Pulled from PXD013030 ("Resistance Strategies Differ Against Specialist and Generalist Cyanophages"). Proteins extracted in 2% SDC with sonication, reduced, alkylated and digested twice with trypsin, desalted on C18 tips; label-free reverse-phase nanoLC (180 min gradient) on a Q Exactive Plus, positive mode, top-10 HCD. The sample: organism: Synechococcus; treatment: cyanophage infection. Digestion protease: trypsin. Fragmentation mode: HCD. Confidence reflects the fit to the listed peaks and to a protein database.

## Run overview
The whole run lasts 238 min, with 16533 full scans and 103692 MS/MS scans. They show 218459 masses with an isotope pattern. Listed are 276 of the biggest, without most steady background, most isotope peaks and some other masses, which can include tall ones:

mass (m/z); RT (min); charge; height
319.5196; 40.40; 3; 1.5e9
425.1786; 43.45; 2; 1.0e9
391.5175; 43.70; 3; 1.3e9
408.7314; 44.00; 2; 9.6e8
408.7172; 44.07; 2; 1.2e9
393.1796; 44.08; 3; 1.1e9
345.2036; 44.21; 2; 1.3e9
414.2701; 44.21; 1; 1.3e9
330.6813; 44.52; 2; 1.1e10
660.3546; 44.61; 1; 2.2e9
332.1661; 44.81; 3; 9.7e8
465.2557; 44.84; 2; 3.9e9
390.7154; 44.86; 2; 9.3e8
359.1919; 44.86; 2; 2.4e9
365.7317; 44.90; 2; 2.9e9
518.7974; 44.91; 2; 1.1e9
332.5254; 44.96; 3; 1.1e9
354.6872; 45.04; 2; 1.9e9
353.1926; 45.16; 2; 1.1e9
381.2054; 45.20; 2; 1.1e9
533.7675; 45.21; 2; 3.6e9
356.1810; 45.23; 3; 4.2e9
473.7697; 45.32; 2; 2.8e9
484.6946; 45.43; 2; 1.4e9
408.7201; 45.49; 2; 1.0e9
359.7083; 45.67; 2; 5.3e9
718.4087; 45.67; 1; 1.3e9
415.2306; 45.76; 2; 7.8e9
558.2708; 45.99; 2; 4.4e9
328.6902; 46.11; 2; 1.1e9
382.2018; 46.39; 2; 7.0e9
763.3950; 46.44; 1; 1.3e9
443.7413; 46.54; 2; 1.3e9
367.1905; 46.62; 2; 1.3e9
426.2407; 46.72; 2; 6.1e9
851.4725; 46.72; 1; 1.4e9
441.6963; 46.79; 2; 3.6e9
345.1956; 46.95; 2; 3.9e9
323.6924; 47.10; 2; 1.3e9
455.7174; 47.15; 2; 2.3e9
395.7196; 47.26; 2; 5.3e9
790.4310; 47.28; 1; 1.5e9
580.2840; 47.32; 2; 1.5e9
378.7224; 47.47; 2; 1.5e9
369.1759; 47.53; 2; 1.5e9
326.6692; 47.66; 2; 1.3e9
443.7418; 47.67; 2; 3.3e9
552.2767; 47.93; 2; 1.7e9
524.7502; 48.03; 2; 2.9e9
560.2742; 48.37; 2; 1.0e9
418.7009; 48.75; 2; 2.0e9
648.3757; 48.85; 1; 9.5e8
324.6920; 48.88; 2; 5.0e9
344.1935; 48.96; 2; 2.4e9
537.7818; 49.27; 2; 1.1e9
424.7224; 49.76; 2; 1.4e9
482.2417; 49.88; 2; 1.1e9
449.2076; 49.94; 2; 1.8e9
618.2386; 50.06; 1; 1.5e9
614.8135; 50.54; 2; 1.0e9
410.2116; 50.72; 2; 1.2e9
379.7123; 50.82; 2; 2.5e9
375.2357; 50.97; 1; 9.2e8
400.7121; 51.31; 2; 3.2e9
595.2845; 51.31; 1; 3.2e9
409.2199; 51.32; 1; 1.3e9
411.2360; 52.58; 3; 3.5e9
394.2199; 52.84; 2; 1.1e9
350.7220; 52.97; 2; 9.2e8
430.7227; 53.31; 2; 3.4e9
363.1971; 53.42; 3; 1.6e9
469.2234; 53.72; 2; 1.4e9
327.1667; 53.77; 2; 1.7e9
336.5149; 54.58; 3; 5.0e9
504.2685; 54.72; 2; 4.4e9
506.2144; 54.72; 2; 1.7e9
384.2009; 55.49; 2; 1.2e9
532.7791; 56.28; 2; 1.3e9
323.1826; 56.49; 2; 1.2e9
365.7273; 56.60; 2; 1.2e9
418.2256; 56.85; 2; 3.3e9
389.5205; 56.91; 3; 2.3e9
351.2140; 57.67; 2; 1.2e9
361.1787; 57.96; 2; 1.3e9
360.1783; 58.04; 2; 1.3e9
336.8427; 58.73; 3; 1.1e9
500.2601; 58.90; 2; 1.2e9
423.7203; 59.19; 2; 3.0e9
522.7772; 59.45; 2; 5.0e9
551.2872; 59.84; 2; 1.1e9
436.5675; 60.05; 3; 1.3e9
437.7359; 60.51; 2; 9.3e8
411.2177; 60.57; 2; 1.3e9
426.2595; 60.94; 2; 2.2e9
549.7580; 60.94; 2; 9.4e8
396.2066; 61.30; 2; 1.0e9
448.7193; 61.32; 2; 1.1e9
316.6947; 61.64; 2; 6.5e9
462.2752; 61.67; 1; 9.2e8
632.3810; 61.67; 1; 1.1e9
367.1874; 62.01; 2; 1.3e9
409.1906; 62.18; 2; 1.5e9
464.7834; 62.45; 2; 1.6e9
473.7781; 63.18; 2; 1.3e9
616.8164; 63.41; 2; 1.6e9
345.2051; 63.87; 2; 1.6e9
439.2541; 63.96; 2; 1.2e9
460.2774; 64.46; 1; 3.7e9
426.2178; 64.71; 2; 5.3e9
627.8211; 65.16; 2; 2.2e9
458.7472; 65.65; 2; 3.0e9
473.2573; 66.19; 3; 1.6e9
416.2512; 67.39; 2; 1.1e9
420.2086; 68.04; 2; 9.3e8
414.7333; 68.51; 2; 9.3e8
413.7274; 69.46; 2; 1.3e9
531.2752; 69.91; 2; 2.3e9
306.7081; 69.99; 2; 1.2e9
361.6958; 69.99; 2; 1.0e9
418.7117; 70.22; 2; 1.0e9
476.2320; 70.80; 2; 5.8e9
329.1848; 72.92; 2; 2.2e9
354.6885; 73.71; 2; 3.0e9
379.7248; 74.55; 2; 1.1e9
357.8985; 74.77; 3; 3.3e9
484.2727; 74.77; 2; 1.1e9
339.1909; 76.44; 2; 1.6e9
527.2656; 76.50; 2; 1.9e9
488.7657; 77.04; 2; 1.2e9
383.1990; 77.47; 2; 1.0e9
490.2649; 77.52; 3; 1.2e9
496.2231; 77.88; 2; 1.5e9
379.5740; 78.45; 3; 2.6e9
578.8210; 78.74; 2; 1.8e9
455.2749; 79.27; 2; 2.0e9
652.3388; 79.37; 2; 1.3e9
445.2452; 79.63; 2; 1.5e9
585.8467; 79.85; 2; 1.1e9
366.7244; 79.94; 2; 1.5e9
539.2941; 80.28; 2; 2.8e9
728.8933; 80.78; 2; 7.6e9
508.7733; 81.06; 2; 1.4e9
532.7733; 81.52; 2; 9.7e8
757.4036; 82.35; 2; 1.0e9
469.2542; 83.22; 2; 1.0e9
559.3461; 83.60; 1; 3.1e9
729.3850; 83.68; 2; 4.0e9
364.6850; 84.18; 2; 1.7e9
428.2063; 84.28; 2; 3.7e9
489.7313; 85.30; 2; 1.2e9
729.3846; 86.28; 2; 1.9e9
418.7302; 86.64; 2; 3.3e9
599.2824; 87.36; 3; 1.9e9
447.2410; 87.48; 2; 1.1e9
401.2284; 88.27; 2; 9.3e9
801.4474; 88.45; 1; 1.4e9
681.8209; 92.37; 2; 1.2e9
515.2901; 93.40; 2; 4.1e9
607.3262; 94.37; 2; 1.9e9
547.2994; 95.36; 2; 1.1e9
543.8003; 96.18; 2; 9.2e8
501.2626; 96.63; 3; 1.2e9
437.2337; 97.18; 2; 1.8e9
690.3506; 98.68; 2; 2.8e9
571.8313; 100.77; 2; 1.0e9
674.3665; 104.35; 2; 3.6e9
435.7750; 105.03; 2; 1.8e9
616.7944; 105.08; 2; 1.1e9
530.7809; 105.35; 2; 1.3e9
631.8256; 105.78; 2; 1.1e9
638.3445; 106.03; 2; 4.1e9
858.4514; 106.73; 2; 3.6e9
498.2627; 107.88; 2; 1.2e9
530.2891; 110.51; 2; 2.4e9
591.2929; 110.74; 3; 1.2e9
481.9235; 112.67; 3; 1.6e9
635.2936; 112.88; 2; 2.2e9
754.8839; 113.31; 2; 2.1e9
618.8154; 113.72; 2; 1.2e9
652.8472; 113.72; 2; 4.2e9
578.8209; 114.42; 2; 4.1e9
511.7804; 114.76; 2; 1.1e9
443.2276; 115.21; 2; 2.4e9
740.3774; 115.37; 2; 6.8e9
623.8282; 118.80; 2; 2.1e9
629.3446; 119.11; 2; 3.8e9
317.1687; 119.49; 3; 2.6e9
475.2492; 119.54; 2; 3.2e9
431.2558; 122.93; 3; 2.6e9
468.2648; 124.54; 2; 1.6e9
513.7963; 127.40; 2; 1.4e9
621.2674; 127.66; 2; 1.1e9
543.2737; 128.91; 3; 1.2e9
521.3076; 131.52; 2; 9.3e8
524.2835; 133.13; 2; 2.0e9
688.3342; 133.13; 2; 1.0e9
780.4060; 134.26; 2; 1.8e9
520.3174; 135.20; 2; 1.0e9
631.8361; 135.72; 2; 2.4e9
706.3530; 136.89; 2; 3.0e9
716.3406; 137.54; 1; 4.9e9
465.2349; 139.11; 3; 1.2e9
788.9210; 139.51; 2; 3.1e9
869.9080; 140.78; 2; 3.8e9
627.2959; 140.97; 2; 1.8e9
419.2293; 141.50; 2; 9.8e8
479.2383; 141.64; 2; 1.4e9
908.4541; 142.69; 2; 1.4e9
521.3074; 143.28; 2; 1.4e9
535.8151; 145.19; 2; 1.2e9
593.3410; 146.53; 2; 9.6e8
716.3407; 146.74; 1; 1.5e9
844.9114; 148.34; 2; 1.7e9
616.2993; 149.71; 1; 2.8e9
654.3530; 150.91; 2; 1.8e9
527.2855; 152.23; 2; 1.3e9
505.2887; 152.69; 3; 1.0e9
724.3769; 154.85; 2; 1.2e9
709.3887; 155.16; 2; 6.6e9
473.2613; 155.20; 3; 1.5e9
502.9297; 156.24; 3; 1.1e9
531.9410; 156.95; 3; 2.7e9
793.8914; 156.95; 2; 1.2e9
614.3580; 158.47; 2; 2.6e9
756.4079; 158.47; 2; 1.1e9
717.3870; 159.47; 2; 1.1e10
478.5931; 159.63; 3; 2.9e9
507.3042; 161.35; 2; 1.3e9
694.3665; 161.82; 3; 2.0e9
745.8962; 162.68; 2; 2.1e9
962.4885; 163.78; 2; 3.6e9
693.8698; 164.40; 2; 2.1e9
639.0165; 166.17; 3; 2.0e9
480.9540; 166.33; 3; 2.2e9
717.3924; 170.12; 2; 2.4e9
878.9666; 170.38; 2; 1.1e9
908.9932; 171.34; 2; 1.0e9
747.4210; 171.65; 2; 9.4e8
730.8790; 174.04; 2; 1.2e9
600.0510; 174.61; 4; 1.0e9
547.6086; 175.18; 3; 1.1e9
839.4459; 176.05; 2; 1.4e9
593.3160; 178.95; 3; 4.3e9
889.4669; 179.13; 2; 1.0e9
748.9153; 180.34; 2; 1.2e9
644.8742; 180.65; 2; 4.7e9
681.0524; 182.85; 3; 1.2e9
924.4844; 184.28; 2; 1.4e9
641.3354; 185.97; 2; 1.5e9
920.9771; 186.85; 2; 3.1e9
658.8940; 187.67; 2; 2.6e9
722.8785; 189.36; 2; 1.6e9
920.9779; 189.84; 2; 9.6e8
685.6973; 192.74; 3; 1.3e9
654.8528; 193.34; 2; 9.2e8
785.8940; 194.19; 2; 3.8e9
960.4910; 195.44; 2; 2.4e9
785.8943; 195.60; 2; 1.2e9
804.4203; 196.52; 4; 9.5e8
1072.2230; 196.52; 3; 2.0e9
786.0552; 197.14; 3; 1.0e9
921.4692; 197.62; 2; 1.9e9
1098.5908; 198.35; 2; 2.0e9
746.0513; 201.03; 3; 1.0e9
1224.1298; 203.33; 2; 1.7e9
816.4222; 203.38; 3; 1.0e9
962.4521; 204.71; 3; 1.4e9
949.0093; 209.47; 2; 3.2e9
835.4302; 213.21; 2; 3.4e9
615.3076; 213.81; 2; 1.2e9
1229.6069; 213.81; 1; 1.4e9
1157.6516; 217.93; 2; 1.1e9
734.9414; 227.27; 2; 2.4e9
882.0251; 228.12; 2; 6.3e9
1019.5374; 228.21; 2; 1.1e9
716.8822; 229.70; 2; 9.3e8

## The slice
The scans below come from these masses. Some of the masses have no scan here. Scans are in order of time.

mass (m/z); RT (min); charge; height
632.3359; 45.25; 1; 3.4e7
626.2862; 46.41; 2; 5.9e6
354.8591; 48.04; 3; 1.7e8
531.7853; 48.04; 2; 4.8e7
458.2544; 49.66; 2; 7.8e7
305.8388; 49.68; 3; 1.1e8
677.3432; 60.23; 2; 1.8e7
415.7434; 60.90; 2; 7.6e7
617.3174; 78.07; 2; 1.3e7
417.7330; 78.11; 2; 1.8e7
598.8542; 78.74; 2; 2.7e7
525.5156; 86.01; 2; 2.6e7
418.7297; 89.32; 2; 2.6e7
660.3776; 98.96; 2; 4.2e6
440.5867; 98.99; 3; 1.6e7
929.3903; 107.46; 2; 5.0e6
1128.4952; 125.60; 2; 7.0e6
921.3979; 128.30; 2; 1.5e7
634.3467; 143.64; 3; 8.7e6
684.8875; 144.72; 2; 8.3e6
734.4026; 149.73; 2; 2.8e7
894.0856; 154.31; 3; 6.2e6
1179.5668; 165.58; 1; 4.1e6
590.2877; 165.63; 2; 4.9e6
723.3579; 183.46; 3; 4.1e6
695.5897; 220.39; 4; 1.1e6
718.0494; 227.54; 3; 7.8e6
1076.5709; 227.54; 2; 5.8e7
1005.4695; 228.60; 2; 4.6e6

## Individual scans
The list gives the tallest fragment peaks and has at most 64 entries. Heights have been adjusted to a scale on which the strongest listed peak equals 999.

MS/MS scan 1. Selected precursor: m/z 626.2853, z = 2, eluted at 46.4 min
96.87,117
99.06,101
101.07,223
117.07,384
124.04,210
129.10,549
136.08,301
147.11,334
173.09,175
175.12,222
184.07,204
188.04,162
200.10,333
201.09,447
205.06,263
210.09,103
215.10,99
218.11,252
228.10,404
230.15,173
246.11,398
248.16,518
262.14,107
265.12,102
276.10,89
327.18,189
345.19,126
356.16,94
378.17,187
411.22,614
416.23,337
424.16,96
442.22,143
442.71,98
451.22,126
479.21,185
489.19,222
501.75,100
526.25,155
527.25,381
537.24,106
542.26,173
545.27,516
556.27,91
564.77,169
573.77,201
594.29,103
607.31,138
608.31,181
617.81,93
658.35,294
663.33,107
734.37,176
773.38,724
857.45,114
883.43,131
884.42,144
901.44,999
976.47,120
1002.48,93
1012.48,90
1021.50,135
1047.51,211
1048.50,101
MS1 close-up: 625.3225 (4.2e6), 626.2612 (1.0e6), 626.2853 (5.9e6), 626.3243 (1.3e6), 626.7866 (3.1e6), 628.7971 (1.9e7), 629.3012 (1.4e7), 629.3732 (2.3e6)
Best hit: GM[Oxidation]ANQANSSIDK
Confidence: 0.80
Ion assignments: [(101.07, "imm(Q)"), (129.10, "y1-H2O"), (147.11, "y1"), (205.06, "b2"), (262.14, "y2"), (276.10, "b3"), (594.29, "prec-CH4SO++"), (663.33, "y6"), (734.37, "y7"), (976.47, "y9"), (1047.51, "y10")]

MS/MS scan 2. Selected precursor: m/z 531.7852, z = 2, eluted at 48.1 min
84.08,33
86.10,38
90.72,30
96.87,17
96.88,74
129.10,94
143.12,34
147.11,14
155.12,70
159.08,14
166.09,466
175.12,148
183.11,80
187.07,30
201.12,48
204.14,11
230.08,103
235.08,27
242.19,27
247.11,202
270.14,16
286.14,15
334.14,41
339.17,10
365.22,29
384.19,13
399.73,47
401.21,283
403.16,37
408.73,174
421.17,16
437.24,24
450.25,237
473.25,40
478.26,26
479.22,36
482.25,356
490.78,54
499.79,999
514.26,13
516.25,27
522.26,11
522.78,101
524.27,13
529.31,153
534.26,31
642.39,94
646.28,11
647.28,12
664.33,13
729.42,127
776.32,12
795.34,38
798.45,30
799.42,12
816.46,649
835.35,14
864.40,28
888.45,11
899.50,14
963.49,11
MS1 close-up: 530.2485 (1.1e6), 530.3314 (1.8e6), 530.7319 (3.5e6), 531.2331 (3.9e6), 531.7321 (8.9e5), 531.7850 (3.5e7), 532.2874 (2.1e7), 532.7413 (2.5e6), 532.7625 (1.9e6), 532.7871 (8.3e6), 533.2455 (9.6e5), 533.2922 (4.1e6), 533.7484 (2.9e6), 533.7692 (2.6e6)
Best hit: VM[Oxidation]SSLKPER
Confidence: 0.99
Ion assignments: [(84.08, "imm(K-NH3)"), (86.10, "imm(L/I)"), (175.12, "y1"), (183.11, "b2-CH4SO"), (201.12, "int SL"), (235.08, "int M[Oxidation]S"), (242.19, "int LK"), (247.11, "b2"), (270.14, "b3-CH4SO"), (334.14, "b3"), (365.22, "y6++"), (384.19, "y3-NH3"), (399.73, "y7-H2O++"), (401.21, "y3"), (403.16, "b4-H2O"), (408.73, "y7++"), (421.17, "b4"), (450.25, "y8-CH4SO++"), (473.25, "y8-H2O++"), (482.25, "y8++"), (499.79, "prec-CH4SO++"), (516.25, "b5-H2O"), (522.78, "prec-H2O++"), (529.31, "y4"), (534.26, "b5"), (642.39, "y5"), (729.42, "y6"), (798.45, "y7-H2O"), (816.46, "y7"), (888.45, "b8"), (899.50, "y8-CH4SO"), (963.49, "y8")]

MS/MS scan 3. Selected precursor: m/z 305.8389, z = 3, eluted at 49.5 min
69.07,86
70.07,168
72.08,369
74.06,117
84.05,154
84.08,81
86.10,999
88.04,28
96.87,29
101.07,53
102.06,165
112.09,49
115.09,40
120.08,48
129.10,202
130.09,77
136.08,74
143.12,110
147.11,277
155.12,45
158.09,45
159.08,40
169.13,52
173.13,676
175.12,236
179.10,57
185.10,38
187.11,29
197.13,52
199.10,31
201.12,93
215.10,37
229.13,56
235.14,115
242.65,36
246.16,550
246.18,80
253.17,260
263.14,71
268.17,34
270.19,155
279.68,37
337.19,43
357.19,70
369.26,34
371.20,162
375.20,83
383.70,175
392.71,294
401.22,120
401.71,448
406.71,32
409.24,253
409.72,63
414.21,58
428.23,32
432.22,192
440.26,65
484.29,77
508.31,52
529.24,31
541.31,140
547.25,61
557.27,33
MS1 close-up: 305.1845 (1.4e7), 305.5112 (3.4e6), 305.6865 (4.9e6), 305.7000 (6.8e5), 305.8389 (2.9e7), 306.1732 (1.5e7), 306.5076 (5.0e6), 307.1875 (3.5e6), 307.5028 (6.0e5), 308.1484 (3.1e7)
Best hit: IRVDGEAR
Confidence: 0.99
Ion assignments: [(72.08, "imm(V)"), (84.05, "imm(E-H2O)"), (86.10, "imm(L/I)"), (88.04, "imm(D)"), (102.06, "imm(E)"), (112.09, "imm(R-NH3)"), (158.09, "y1-NH3"), (175.12, "y1"), (179.10, "y3-H2O++"), (187.11, "int VD-CO"), (215.10, "int VD"), (229.13, "y2-NH3"), (242.65, "b4++"), (246.16, "y2"), (253.17, "b2-NH3"), (270.19, "b2"), (357.19, "y3-H2O"), (369.26, "b3"), (371.20, "int RVD"), (375.20, "y3"), (392.71, "y7-H2O++"), (401.71, "y7++"), (414.21, "y4-H2O"), (428.23, "int RVDG"), (432.22, "y4"), (484.29, "b4"), (529.24, "y5-H2O"), (541.31, "b5"), (547.25, "y5")]

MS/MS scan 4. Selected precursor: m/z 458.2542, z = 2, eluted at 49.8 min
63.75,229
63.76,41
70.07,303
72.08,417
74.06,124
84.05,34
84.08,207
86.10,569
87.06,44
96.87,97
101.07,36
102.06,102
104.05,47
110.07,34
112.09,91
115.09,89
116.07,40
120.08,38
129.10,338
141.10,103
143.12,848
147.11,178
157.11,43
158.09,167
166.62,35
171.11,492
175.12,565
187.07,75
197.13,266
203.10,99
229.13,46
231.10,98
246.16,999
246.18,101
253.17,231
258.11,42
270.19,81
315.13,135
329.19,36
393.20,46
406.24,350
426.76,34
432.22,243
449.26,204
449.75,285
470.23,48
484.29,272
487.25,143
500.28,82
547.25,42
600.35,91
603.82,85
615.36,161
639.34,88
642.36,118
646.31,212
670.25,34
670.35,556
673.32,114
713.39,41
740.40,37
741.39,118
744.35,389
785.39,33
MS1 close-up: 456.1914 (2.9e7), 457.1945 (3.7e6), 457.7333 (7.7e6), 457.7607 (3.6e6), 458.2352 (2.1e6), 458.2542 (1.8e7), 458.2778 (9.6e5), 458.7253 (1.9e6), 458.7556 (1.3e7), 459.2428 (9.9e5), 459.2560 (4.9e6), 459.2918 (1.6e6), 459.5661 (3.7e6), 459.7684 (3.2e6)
Same neutral mass as scan 3, at another charge and at about the same time. Recurring here: that scan's b2, b4, y1, y2, y4 and y5.
Best hit: IRVDGEAR
Confidence: 0.99
Ion assignments: [(72.08, "imm(V)"), (84.05, "imm(E-H2O)"), (86.10, "imm(L/I)"), (102.06, "imm(E)"), (112.09, "imm(R-NH3)"), (157.11, "y1-H2O"), (158.09, "y1-NH3"), (175.12, "y1"), (187.07, "int GE"), (229.13, "y2-NH3"), (246.16, "y2"), (253.17, "b2-NH3"), (258.11, "int GEA"), (270.19, "b2"), (393.20, "y7-NH3++"), (432.22, "y4"), (449.75, "prec-NH3++"), (484.29, "b4"), (547.25, "y5"), (642.36, "a6"), (646.31, "y6"), (670.35, "b6"), (713.39, "a7"), (741.39, "b7"), (785.39, "y7-NH3")]

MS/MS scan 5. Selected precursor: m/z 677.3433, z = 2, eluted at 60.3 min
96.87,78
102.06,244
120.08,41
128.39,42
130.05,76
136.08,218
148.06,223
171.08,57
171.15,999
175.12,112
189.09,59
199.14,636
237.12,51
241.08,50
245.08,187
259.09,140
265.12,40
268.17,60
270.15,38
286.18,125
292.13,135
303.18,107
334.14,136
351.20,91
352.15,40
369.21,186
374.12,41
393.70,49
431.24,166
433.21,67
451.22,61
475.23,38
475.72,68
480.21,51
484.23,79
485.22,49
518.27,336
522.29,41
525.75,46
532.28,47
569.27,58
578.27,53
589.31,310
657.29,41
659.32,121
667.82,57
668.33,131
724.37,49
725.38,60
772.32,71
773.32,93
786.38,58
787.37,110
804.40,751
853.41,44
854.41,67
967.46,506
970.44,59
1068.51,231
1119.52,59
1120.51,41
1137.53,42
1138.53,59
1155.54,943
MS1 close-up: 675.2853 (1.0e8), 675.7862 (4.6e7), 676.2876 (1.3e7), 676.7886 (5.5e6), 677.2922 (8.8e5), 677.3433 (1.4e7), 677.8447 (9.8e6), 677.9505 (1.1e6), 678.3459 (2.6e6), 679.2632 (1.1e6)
Best hit: VVSTYQSASGAGAR
Confidence: 0.99
Ion assignments: [(136.08, "imm(Y)"), (171.08, "int ST-H2O"), (171.15, "a2"), (175.12, "y1"), (189.09, "int ST"), (199.14, "b2"), (237.12, "int TY-CO"), (265.12, "int TY"), (268.17, "b3-H2O"), (286.18, "b3"), (292.13, "int YQ"), (303.18, "y3"), (334.14, "int STY-H2O"), (352.15, "int STY"), (369.21, "b4-H2O"), (393.70, "y9-H2O++"), (431.24, "y5"), (451.22, "int VSTY"), (475.23, "y10-H2O++"), (475.72, "y10-NH3++"), (480.21, "int STYQ"), (484.23, "y10++"), (518.27, "y6"), (525.75, "y11-H2O++"), (532.28, "b5-H2O"), (569.27, "y12-H2O++"), (578.27, "y12++"), (589.31, "y7"), (786.38, "y9-H2O"), (787.37, "y9-NH3"), (804.40, "y9"), (967.46, "y10"), (1068.51, "y11"), (1137.53, "y12-H2O"), (1138.53, "y12-H2O isotope"), (1155.54, "y12")]

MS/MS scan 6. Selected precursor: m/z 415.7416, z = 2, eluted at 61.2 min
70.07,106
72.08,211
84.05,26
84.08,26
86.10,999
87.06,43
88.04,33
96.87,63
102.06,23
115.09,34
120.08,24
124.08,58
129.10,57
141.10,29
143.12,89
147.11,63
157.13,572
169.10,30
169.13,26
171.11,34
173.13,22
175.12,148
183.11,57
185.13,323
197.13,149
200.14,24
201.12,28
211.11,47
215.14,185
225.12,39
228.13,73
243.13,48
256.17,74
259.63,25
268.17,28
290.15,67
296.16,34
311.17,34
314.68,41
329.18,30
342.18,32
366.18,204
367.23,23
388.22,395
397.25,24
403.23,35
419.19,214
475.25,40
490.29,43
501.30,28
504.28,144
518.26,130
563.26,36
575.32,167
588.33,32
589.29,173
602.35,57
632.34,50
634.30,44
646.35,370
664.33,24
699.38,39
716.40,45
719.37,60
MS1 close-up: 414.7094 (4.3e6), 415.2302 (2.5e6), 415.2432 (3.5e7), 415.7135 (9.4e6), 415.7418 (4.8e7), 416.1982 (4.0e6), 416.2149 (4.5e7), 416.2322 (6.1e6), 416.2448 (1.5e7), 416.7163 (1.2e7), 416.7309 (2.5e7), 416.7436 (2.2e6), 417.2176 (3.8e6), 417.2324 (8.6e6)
Best hit: ALAATVER
Confidence: 0.98
Ion assignments: [(72.08, "imm(V)"), (84.05, "imm(E-H2O)"), (86.10, "imm(L/I)"), (102.06, "imm(E)"), (157.13, "a2"), (173.13, "int TV-CO"), (175.12, "y1"), (183.11, "int TV-H2O"), (185.13, "b2"), (201.12, "int TV"), (256.17, "b3"), (314.68, "y6-H2O++"), (403.23, "y3"), (504.28, "y4"), (575.32, "y5"), (646.35, "y6")]
Apparently also in the isolation window: LNTIPGSK, 2+, precursor 415.24. Ions: y1 147.11, b2 228.13, b3 329.18, y4 388.22, y5 501.30, y6 602.35, y7 716.40

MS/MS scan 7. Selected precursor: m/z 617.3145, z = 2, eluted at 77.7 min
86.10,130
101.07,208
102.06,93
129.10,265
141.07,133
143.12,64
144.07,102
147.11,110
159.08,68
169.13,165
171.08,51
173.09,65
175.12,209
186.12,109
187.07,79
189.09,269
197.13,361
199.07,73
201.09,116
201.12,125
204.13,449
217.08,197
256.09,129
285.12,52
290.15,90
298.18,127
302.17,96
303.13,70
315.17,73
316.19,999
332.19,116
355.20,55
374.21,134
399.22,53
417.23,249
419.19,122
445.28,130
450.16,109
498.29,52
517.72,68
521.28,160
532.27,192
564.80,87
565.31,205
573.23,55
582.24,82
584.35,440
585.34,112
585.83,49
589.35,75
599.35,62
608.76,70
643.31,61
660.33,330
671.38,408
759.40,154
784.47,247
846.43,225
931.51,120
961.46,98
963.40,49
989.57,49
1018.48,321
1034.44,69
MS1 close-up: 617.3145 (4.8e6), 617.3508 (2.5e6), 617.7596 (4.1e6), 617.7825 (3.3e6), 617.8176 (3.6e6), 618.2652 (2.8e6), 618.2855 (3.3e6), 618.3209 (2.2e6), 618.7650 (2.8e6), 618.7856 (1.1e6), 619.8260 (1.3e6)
Best hit: SSQM[Oxidation]LSPIAQR
Confidence: 0.90
Ion assignments: [(86.10, "imm(L/I)"), (101.07, "imm(Q)"), (175.12, "y1"), (285.12, "b3-H2O"), (298.18, "int LSP"), (303.13, "b3"), (374.21, "y3"), (450.16, "b4"), (521.28, "y9-H2O++"), (564.80, "y10-H2O++"), (584.35, "y5"), (671.38, "y6"), (784.47, "y7"), (931.51, "y8")]

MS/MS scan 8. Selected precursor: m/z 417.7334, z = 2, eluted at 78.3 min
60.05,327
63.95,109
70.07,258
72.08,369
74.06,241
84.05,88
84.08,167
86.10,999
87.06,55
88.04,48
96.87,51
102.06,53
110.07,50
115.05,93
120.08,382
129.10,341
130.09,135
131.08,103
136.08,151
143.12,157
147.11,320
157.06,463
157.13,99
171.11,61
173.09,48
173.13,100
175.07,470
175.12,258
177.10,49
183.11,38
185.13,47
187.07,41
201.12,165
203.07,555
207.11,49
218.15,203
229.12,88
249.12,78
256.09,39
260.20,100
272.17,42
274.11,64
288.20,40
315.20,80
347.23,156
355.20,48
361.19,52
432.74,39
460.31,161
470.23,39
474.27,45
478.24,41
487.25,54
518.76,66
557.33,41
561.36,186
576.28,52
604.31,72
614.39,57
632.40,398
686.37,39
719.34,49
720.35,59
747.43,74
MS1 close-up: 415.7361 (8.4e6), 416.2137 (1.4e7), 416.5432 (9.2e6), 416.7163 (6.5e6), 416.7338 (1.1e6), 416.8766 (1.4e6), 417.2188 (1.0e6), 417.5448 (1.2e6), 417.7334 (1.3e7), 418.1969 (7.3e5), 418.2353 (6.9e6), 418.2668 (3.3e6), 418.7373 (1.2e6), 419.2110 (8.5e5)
Best hit: SDATLSLK
Confidence: 0.99
Ion assignments: [(60.05, "a1"), (74.06, "imm(T)"), (84.08, "imm(K-NH3)"), (86.10, "imm(L/I)"), (88.04, "imm(D)"), (129.10, "y1-H2O"), (130.09, "y1-NH3"), (147.11, "y1"), (173.09, "int AT"), (173.13, "int LS-CO"), (175.07, "a2"), (183.11, "int LS-H2O"), (187.07, "int DA"), (201.12, "int LS"), (203.07, "b2"), (256.09, "b3-H2O"), (260.20, "y2"), (274.11, "b3"), (347.23, "y3"), (460.31, "y4"), (470.23, "b5-H2O"), (561.36, "y5"), (614.39, "y6-H2O"), (632.40, "y6"), (747.43, "y7")]

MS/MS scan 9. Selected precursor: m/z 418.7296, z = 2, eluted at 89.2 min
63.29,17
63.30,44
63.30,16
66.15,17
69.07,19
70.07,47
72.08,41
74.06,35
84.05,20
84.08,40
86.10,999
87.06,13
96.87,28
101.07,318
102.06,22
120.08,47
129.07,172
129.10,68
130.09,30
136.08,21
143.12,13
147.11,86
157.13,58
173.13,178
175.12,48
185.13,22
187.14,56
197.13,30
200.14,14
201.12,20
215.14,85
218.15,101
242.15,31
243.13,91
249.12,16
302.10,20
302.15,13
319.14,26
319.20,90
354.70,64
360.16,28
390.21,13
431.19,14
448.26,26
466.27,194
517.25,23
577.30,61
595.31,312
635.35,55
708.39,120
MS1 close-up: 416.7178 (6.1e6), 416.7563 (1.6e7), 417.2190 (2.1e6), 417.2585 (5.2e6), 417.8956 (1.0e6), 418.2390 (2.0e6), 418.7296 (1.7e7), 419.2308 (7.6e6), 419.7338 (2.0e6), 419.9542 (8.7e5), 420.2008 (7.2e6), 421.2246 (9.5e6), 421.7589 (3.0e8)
Best hit: GAIEFTAK
Confidence: 0.99
Ion assignments: [(74.06, "imm(T)"), (84.05, "imm(E-H2O)"), (84.08, "imm(K-NH3)"), (86.10, "imm(L/I)"), (101.07, "a2"), (102.06, "imm(E)"), (120.08, "imm(F)"), (129.07, "b2"), (129.10, "y1-H2O"), (130.09, "y1-NH3"), (147.11, "y1"), (157.13, "int AI-CO"), (185.13, "int AI"), (200.14, "y2-H2O"), (201.12, "y2-NH3"), (215.14, "int IE-CO"), (218.15, "y2"), (242.15, "b3"), (243.13, "int IE"), (249.12, "int FT"), (319.20, "y3"), (354.70, "y6++"), (448.26, "y4-H2O"), (466.27, "y4"), (577.30, "y5-H2O"), (595.31, "y5"), (708.39, "y6")]

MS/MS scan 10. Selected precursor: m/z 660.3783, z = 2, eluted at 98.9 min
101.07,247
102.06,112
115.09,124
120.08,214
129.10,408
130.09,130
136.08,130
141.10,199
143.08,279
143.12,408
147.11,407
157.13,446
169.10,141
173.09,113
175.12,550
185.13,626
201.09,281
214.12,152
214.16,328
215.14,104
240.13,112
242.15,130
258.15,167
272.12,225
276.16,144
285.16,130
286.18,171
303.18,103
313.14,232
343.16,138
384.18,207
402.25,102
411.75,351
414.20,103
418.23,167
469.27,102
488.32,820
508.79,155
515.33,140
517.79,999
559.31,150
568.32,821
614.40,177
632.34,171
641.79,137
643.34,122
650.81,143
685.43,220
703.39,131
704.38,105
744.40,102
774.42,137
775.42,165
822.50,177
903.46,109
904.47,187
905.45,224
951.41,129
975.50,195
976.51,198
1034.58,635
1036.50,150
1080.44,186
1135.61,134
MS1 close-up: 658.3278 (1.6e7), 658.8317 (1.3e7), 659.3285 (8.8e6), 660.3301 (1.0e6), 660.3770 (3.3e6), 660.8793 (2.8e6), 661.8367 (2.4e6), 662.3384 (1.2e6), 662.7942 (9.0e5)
Best hit: AITPDHAVLINR
Confidence: 0.99
Ion assignments: [(157.13, "a2"), (175.12, "y1"), (185.13, "b2"), (286.18, "b3"), (402.25, "y3"), (411.75, "y7++"), (508.79, "y9-H2O++"), (515.33, "y4"), (517.79, "y9++"), (559.31, "y10-H2O++"), (568.32, "y10++"), (614.40, "y5"), (685.43, "y6"), (822.50, "y7"), (1034.58, "y9"), (1135.61, "y10")]

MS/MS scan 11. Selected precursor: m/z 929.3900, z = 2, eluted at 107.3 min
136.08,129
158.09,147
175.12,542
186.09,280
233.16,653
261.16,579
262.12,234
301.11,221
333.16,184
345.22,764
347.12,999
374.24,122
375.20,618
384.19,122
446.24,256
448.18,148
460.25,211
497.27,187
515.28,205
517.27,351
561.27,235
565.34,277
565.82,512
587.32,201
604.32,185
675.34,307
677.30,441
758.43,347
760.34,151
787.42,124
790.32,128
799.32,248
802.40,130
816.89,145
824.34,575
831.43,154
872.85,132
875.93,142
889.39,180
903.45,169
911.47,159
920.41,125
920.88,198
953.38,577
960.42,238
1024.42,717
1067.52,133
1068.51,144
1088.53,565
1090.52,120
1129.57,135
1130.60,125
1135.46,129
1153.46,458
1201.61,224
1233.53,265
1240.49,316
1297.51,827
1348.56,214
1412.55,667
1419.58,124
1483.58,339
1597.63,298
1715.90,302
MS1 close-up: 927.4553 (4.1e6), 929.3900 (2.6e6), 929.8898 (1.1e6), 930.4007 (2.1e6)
Best hit: IFNADGSEAEM[Oxidation]C[Carbamidomethyl]GN[Deamidated]GIR
Confidence: 0.99
Ion assignments: [(158.09, "y1-NH3"), (175.12, "y1"), (186.09, "int NA"), (233.16, "a2"), (261.16, "b2"), (262.12, "int FN"), (301.11, "int NAD"), (333.16, "int FNA"), (345.22, "y3"), (375.20, "b3"), (446.24, "b4"), (448.18, "int FNAD"), (460.25, "y4"), (517.27, "y5"), (561.27, "b5"), (677.30, "y6"), (760.34, "y7-CH4SO"), (790.32, "y15-H2O++"), (799.32, "y15++"), (824.34, "y7"), (872.85, "y16++"), (889.39, "y8-CH4SO"), (920.88, "prec-NH3++"), (953.38, "y8"), (960.42, "y9-CH4SO"), (1024.42, "y9"), (1153.46, "y10"), (1240.49, "y11"), (1297.51, "y12"), (1412.55, "y13"), (1419.58, "y14-CH4SO"), (1483.58, "y14"), (1597.63, "y15")]

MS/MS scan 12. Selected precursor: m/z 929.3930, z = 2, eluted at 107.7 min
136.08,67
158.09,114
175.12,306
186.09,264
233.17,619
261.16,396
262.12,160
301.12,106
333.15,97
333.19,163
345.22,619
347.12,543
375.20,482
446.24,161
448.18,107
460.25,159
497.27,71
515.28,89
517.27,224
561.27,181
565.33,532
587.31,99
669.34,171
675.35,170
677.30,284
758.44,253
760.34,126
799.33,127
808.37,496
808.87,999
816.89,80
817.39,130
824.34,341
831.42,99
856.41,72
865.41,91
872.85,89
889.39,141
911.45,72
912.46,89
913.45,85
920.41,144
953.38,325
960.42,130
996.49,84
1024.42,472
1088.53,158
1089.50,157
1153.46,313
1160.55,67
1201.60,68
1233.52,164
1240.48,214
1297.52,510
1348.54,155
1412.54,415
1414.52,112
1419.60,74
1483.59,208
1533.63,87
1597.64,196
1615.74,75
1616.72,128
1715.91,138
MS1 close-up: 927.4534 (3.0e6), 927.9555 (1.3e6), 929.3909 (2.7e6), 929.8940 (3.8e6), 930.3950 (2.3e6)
Same precursor as scan 11 and at about the same time. The peaks in common include that scan's y9, y10, y11, y12, y13, y14, y15 and y16++.
Best hit: IFNADGSEAEM[Oxidation]C[Carbamidomethyl]GN[Deamidated]GIR
Confidence: 0.99
Ion assignments: [(158.09, "y1-NH3"), (175.12, "y1"), (186.09, "int NA"), (233.17, "a2"), (261.16, "b2"), (262.12, "int FN"), (301.12, "int NAD"), (333.15, "int FNA"), (345.22, "y3"), (375.20, "b3"), (446.24, "b4"), (460.25, "y4"), (517.27, "y5"), (561.27, "b5"), (677.30, "y6"), (760.34, "y7-CH4SO"), (824.34, "y7"), (872.85, "y16++"), (889.39, "y8-CH4SO"), (953.38, "y8"), (960.42, "y9-CH4SO"), (1024.42, "y9"), (1153.46, "y10"), (1233.52, "y12-CH4SO"), (1240.48, "y11"), (1297.52, "y12"), (1348.54, "y13-CH4SO"), (1412.54, "y13"), (1483.59, "y14"), (1533.63, "y15-CH4SO"), (1597.64, "y15")]

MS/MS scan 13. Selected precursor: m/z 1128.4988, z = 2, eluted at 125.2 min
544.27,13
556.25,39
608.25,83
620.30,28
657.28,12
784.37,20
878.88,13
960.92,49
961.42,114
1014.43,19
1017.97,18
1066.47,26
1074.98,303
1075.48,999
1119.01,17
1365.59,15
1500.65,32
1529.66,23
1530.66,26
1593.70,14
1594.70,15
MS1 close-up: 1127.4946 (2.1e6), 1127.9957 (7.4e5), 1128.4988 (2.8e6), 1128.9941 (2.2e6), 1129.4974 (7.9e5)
Best hit: DGDQQLVGENQSTYIPM[Oxidation]GC[Carbamidomethyl]K
Confidence: 0.60
Ion assignments: [(608.25, "y5"), (657.28, "b6"), (1500.65, "y13")]

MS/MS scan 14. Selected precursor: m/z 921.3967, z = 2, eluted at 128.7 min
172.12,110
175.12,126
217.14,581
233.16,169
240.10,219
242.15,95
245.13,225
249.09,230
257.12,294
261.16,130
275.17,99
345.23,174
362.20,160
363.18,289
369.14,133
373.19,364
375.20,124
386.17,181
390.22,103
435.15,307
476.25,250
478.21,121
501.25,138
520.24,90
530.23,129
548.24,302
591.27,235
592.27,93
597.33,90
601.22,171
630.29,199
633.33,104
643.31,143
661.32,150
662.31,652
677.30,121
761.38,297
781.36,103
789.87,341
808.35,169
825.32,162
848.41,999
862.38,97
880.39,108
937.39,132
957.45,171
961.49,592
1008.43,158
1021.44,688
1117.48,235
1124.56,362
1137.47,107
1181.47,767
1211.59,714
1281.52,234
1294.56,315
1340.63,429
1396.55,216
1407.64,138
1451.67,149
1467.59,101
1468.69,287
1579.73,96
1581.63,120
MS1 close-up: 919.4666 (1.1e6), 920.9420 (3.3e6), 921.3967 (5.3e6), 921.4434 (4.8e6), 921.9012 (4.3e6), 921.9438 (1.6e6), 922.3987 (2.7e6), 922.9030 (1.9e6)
Relative to scan 11, this peptide measures about 15.99 Da lighter. The peaks in common include scan 11's b2, b3, y1, y3 and y6. Moved by the same mass: scan 11's y7 to 808.35, y8 to 937.39, y9 to 1008.43, y10 to 1137.47, y12 to 1281.52.
Best hit: IFNADGSEAEMC[Carbamidomethyl]GN[Deamidated]GIR
Confidence: 0.90
Ion assignments: [(175.12, "y1"), (233.16, "a2"), (261.16, "b2"), (345.23, "y3"), (375.20, "b3"), (677.30, "y6"), (808.35, "y7"), (937.39, "y8"), (1008.43, "y9"), (1137.47, "y10"), (1281.52, "y12"), (1396.55, "y13"), (1467.59, "y14"), (1581.63, "y15")]

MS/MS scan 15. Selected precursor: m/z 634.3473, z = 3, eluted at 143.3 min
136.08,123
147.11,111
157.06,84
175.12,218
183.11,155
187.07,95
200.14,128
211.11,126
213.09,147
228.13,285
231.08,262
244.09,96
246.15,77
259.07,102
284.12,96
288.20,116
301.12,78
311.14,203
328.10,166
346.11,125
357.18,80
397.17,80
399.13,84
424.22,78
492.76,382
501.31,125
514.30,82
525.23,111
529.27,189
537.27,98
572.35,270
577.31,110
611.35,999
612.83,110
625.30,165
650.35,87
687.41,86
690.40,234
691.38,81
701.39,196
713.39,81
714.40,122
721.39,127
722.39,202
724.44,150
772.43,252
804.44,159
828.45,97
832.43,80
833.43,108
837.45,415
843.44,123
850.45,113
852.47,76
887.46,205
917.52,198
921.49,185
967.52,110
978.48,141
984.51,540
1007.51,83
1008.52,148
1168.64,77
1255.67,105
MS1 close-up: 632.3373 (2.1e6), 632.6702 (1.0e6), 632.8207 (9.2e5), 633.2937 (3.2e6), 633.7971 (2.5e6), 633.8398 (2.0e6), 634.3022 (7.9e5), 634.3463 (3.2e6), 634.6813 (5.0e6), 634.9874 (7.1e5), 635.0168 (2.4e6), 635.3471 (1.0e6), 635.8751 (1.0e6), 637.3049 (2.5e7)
Best hit: INPLAHSALPDAEANVIR
Confidence: 0.99
Ion assignments: [(175.12, "y1"), (200.14, "a2"), (211.11, "b2-NH3"), (228.13, "b2"), (284.12, "int PDA"), (288.20, "y2"), (492.76, "y9++"), (501.31, "y4"), (572.35, "y5"), (577.31, "int PLAHSA"), (701.39, "y6"), (772.43, "y7"), (804.44, "b8"), (828.45, "y16-H2O++"), (837.45, "y16++"), (887.46, "y8"), (917.52, "b9"), (984.51, "y9"), (1168.64, "y11"), (1255.67, "y12")]
Apparently also in the isolation window: EGLDQLPPLER, 2+, precursor 633.84. Ions: b2 187.07, y4 514.30, y5 611.35, y6 724.44, y8 967.52

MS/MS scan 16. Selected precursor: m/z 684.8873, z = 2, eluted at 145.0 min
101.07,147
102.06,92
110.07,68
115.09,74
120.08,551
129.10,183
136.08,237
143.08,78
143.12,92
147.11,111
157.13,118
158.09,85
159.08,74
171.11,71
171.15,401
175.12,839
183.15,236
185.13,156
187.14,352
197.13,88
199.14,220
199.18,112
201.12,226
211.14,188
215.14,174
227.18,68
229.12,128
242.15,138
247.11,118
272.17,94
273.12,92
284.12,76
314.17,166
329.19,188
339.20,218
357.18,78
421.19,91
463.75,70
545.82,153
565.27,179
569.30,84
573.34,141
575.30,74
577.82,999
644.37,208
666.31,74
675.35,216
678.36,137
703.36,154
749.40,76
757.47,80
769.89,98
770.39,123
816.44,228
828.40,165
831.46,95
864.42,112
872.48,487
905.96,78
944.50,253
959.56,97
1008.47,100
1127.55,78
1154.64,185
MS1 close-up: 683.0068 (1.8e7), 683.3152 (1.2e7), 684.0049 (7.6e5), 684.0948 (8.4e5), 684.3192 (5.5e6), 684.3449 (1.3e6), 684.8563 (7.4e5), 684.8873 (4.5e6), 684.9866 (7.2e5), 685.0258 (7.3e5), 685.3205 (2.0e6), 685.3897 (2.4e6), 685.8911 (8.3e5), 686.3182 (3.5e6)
Best hit: TLPLQLQM[Oxidation]VGPR
Confidence: 0.99
Ion assignments: [(101.07, "imm(Q)"), (158.09, "y1-NH3"), (175.12, "y1"), (187.14, "a2"), (197.13, "b2-H2O"), (215.14, "b2"), (272.17, "y2"), (329.19, "y3"), (339.20, "int PLQ"), (545.82, "y10-CH4SO++"), (575.30, "y5"), (577.82, "y10++"), (703.36, "y6"), (816.44, "y7"), (944.50, "y8"), (1154.64, "y10")]

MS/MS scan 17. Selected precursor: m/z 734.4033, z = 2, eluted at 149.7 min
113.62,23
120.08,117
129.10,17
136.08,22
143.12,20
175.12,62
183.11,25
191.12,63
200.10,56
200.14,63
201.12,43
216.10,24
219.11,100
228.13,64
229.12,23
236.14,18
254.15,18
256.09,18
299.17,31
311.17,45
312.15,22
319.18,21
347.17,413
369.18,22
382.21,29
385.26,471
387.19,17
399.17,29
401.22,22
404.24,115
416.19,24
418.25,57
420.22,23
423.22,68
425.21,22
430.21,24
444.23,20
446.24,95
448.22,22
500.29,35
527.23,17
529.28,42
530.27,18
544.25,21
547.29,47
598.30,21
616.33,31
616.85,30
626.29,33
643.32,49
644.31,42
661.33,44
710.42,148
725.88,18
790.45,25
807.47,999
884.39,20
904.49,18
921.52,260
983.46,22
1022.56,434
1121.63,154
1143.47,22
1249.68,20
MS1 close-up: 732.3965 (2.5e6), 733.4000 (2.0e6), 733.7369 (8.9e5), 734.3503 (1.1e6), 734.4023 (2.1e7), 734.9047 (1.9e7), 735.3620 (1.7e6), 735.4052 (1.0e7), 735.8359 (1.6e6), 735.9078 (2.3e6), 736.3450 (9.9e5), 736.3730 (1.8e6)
Best hit: FAQVTNPPIDPLR
Confidence: 0.99
Ion assignments: [(120.08, "imm(F)"), (175.12, "y1"), (183.11, "int VT-H2O"), (191.12, "a2"), (200.10, "int AQ"), (200.14, "int QV-CO"), (201.12, "int VT"), (216.10, "int TN"), (219.11, "b2"), (228.13, "int QV"), (229.12, "int ID"), (299.17, "int AQV"), (319.18, "a3"), (347.17, "b3"), (385.26, "y3"), (404.24, "y7++"), (418.25, "a4"), (423.22, "int PPID"), (446.24, "b4"), (500.29, "y4"), (529.28, "b5-H2O"), (547.29, "b5"), (643.32, "b6-H2O"), (644.31, "b6-NH3"), (661.33, "b6"), (710.42, "y6"), (725.88, "prec-NH3++"), (790.45, "y7-NH3"), (807.47, "y7"), (904.49, "y8-NH3"), (921.52, "y8"), (1022.56, "y9"), (1121.63, "y10"), (1249.68, "y11")]

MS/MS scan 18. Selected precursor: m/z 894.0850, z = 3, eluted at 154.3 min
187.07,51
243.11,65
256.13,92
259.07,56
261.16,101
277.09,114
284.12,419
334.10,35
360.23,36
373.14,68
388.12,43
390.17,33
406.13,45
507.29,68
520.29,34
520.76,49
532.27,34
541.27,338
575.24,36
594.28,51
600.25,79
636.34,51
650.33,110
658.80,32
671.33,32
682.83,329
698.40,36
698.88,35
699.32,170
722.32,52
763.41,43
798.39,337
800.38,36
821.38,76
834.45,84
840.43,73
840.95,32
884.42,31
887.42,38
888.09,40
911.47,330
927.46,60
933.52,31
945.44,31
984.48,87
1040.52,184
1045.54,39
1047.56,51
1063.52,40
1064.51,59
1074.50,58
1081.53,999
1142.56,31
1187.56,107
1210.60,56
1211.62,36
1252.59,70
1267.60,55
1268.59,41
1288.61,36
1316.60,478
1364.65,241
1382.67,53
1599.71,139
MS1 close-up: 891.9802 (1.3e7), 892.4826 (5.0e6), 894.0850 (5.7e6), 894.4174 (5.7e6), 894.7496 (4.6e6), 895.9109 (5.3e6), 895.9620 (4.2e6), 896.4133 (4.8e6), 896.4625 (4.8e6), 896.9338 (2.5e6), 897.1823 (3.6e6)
Best hit: [Carbamidomethyl]-GQYGHVVIEM[Oxidation]EPGEPGSGFEFVNK
Confidence: 0.65
Ion assignments: [(187.07, "int GE"), (243.11, "b2"), (259.07, "int EM[Oxidation]-H2O"), (261.16, "y2"), (277.09, "int EM[Oxidation]"), (284.12, "int EPG"), (360.23, "y3"), (388.12, "int EM[Oxidation]E-H2O"), (390.17, "int IEM[Oxidation]"), (406.13, "int EM[Oxidation]E"), (507.29, "y4"), (520.76, "b9++"), (541.27, "y10++"), (575.24, "int PGSGFE"), (594.28, "b10++"), (600.25, "b5"), (636.34, "y5"), (658.80, "b11++"), (671.33, "a6"), (682.83, "y13++"), (699.32, "b6"), (798.39, "b7"), (840.43, "y7"), (911.47, "b8"), (927.46, "y8"), (984.48, "y9"), (1040.52, "b9"), (1063.52, "y10-H2O"), (1064.51, "y10-NH3"), (1081.53, "y10"), (1187.56, "b10"), (1252.59, "b11-CH4SO"), (1267.60, "y12"), (1288.61, "a11"), (1316.60, "b11"), (1364.65, "y13"), (1599.71, "b14")]

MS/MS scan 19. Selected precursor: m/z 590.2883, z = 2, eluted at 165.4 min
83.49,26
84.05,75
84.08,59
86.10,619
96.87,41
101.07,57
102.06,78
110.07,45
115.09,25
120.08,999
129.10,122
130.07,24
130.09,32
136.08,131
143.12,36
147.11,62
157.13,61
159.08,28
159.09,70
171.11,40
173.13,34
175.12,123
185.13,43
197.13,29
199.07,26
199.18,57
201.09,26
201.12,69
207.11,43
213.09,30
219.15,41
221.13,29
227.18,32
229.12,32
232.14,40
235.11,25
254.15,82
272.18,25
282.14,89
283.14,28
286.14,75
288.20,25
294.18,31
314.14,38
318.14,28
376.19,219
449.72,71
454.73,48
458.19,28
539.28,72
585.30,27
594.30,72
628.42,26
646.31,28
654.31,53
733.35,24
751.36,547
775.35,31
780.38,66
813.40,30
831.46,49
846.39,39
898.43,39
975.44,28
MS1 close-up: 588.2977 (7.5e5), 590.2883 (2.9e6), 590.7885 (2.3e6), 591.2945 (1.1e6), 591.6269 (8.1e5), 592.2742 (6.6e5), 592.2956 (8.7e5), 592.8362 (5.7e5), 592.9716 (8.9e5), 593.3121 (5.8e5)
Best hit: [Gln->pyro-Glu]-QAVFPDSSAFK
Confidence: 0.99
Ion assignments: [(84.05, "a1"), (84.08, "imm(K-NH3)"), (101.07, "imm(Q)"), (120.08, "imm(F)"), (129.10, "y1-H2O"), (130.09, "y1-NH3"), (147.11, "y1"), (159.08, "int SA"), (213.09, "int PD"), (254.15, "a3"), (282.14, "b3"), (294.18, "y2"), (376.19, "y7++"), (449.72, "y8++"), (458.19, "int PDSSA"), (539.28, "y5"), (654.31, "y6"), (733.35, "y7-H2O"), (751.36, "y7"), (898.43, "y8")]
Apparently also in the isolation window: LGDLWSFQGR, 2+, precursor 589.80. Ions: b2 171.11, y1 175.12, y2 232.14, b3 286.14, b5 585.30, y5 594.30, y6 780.38

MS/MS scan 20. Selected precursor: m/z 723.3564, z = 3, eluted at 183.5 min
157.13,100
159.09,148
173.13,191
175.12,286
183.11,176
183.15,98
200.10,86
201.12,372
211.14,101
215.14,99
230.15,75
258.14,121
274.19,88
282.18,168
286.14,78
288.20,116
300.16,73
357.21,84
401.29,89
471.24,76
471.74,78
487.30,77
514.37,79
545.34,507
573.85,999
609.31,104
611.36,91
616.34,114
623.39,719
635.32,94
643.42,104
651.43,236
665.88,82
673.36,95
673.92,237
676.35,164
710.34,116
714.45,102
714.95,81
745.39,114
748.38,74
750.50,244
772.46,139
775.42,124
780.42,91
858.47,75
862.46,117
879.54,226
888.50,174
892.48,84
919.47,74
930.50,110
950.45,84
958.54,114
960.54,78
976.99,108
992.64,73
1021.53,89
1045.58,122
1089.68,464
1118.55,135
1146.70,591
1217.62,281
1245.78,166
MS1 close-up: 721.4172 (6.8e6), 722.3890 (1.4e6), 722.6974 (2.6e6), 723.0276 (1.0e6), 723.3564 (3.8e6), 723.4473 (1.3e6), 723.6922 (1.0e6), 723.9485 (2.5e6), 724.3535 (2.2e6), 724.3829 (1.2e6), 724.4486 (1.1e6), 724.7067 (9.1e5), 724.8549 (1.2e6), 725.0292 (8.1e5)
Best hit: SGADDYLTKPFDLEELQAR
Confidence: 0.90
Ion assignments: [(175.12, "y1"), (300.16, "y5-NH3++"), (487.30, "y4"), (609.31, "y10++"), (616.34, "y5"), (673.36, "y11++"), (745.39, "y6"), (780.42, "y13++"), (858.47, "y7"), (919.47, "y15++"), (976.99, "y16++"), (1217.62, "y10")]

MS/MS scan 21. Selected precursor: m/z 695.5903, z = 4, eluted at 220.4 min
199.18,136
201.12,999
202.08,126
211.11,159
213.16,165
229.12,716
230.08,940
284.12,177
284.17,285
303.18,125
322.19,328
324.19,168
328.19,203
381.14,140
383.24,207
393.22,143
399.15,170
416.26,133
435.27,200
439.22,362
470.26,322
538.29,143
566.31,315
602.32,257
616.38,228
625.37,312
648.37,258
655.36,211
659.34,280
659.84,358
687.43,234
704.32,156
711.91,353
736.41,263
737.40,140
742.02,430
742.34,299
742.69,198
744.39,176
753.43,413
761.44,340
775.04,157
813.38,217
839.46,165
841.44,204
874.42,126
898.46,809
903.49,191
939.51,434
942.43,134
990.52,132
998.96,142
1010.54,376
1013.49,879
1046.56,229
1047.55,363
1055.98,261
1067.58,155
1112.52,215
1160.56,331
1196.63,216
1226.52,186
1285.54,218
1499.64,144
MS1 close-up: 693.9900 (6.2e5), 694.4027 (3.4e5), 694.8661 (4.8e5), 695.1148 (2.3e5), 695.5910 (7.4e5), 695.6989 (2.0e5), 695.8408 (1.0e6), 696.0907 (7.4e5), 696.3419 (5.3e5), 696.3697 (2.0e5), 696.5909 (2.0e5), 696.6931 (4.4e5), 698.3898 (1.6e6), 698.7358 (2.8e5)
Best hit: EVLDVLDLTDHDSDMAAWQELVHK
Confidence: 0.90
Ion assignments: [(201.12, "a2"), (211.11, "b2-H2O"), (229.12, "b2"), (284.17, "y2"), (324.19, "b3-H2O"), (328.19, "int VLD"), (383.24, "y3"), (439.22, "b4-H2O"), (470.26, "y7++"), (538.29, "b5-H2O"), (625.37, "y5"), (704.32, "y18+++"), (742.02, "y19+++"), (753.43, "y6"), (775.04, "y20+++"), (813.38, "y21+++"), (939.51, "y7"), (1010.54, "y8"), (1055.98, "y18++"), (1112.52, "y19++")]

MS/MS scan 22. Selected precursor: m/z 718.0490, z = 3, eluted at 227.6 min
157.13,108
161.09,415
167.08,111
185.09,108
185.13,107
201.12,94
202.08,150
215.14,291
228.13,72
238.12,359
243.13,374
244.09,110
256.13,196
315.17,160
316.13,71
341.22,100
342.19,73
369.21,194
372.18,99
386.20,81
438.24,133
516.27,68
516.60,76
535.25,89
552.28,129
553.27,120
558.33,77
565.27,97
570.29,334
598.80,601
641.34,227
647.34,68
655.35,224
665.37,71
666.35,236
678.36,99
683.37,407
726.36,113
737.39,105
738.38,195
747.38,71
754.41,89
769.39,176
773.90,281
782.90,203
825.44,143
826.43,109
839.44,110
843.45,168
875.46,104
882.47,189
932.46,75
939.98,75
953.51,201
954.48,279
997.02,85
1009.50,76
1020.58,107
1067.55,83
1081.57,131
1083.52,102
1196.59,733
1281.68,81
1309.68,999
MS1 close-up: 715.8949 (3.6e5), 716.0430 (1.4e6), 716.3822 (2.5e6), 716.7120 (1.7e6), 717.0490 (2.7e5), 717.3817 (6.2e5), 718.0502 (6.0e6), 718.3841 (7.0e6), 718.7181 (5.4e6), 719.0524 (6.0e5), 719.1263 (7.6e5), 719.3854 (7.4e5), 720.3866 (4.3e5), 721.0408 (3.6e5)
Best hit: LEEFLHLAQDLPSALSNLAA
Confidence: 0.99
Ion assignments: [(157.13, "int LA-CO"), (161.09, "y2"), (167.08, "int PS-H2O"), (185.09, "int PS"), (185.13, "int LA"), (201.12, "int LS"), (202.08, "int SN"), (215.14, "a2"), (228.13, "int NL"), (238.12, "int PSA-H2O"), (243.13, "b2"), (244.09, "int QD"), (256.13, "int PSA"), (315.17, "int LSN"), (369.21, "int LPSA"), (372.18, "b3"), (386.20, "int ALSN"), (570.29, "int PSALSN"), (598.80, "b10++"), (655.35, "b11++"), (738.38, "b13-H2O++"), (747.38, "b13++"), (769.39, "b6"), (773.90, "b14-H2O++"), (782.90, "b14++"), (826.43, "y9-NH3"), (839.44, "b15++"), (843.45, "y9"), (882.47, "b7"), (939.98, "b17++"), (953.51, "b8"), (1081.57, "b9"), (1196.59, "b10"), (1281.68, "a11"), (1309.68, "b11")]

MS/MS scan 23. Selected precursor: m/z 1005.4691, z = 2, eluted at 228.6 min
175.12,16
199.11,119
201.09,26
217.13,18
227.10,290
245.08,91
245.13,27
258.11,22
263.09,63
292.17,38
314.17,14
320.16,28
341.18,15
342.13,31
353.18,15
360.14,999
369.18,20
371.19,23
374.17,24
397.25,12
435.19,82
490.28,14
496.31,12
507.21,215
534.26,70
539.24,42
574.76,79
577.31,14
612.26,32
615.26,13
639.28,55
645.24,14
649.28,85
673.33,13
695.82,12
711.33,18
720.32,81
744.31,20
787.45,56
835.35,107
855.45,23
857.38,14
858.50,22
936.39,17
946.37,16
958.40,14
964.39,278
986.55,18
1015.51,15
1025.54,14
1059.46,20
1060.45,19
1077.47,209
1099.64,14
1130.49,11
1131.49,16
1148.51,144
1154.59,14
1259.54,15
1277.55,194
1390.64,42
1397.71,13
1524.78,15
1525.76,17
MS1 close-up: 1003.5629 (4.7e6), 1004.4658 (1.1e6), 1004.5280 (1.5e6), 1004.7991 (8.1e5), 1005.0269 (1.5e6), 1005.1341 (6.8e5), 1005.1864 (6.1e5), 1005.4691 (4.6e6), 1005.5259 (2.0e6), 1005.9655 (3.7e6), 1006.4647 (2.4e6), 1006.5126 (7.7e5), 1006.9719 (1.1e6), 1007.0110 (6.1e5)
Best hit: [Carbamidomethyl]-VYDVDADELAELLFPED
Confidence: 0.15
Other possibilities: VYD[Carbamidomethyl]VDADELAELLFPED (0.10)
Localization is not certain.
Ion assignments, taking the likeliest candidate: [(199.11, "int PE-CO"), (201.09, "int AE"), (217.13, "int FP-CO"), (227.10, "int PE"), (245.08, "y2-H2O"), (245.13, "int FP"), (263.09, "y2"), (292.17, "a2"), (314.17, "int ELA"), (320.16, "b2"), (342.13, "y3-H2O"), (360.14, "y3"), (374.17, "int FPE"), (435.19, "b3"), (507.21, "y4"), (534.26, "b4"), (649.28, "b5"), (720.32, "b6"), (835.35, "b7"), (936.39, "a8"), (946.37, "b8-H2O"), (964.39, "b8"), (1059.46, "b9-H2O"), (1077.47, "b9"), (1130.49, "b10-H2O"), (1148.51, "b10"), (1259.54, "b11-H2O"), (1277.55, "b11"), (1390.64, "b12")]

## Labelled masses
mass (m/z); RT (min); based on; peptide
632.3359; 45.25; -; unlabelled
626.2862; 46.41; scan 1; GM[Oxidation]ANQANSSIDK (uncertain)
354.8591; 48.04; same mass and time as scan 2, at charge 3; VM[Oxidation]SSLKPER
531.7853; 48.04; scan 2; VM[Oxidation]SSLKPER
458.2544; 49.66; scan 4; IRVDGEAR
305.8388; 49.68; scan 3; IRVDGEAR
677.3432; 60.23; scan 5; VVSTYQSASGAGAR
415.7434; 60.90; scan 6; ALAATVER
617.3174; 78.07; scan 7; SSQM[Oxidation]LSPIAQR
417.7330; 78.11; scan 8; SDATLSLK
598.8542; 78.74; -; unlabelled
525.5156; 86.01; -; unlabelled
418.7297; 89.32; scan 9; GAIEFTAK
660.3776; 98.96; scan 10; AITPDHAVLINR
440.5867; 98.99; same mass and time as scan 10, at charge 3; AITPDHAVLINR
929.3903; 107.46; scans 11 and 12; IFNADGSEAEM[Oxidation]C[Carbamidomethyl]GN[Deamidated]GIR
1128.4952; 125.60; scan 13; DGDQQLVGENQSTYIPM[Oxidation]GC[Carbamidomethyl]K (uncertain)
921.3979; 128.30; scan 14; IFNADGSEAEMC[Carbamidomethyl]GN[Deamidated]GIR
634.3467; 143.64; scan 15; INPLAHSALPDAEANVIR
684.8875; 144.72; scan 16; TLPLQLQM[Oxidation]VGPR
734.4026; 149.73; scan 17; FAQVTNPPIDPLR
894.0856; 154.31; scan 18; [Carbamidomethyl]-GQYGHVVIEM[Oxidation]EPGEPGSGFEFVNK (uncertain)
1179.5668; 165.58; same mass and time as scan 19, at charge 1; [Gln->pyro-Glu]-QAVFPDSSAFK
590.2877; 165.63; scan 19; [Gln->pyro-Glu]-QAVFPDSSAFK
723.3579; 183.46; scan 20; SGADDYLTKPFDLEELQAR
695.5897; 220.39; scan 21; EVLDVLDLTDHDSDMAAWQELVHK
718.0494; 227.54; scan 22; LEEFLHLAQDLPSALSNLAA
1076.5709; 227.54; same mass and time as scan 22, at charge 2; LEEFLHLAQDLPSALSNLAA
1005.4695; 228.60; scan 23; [Carbamidomethyl]-VYDVDADELAELLFPED (only a guess)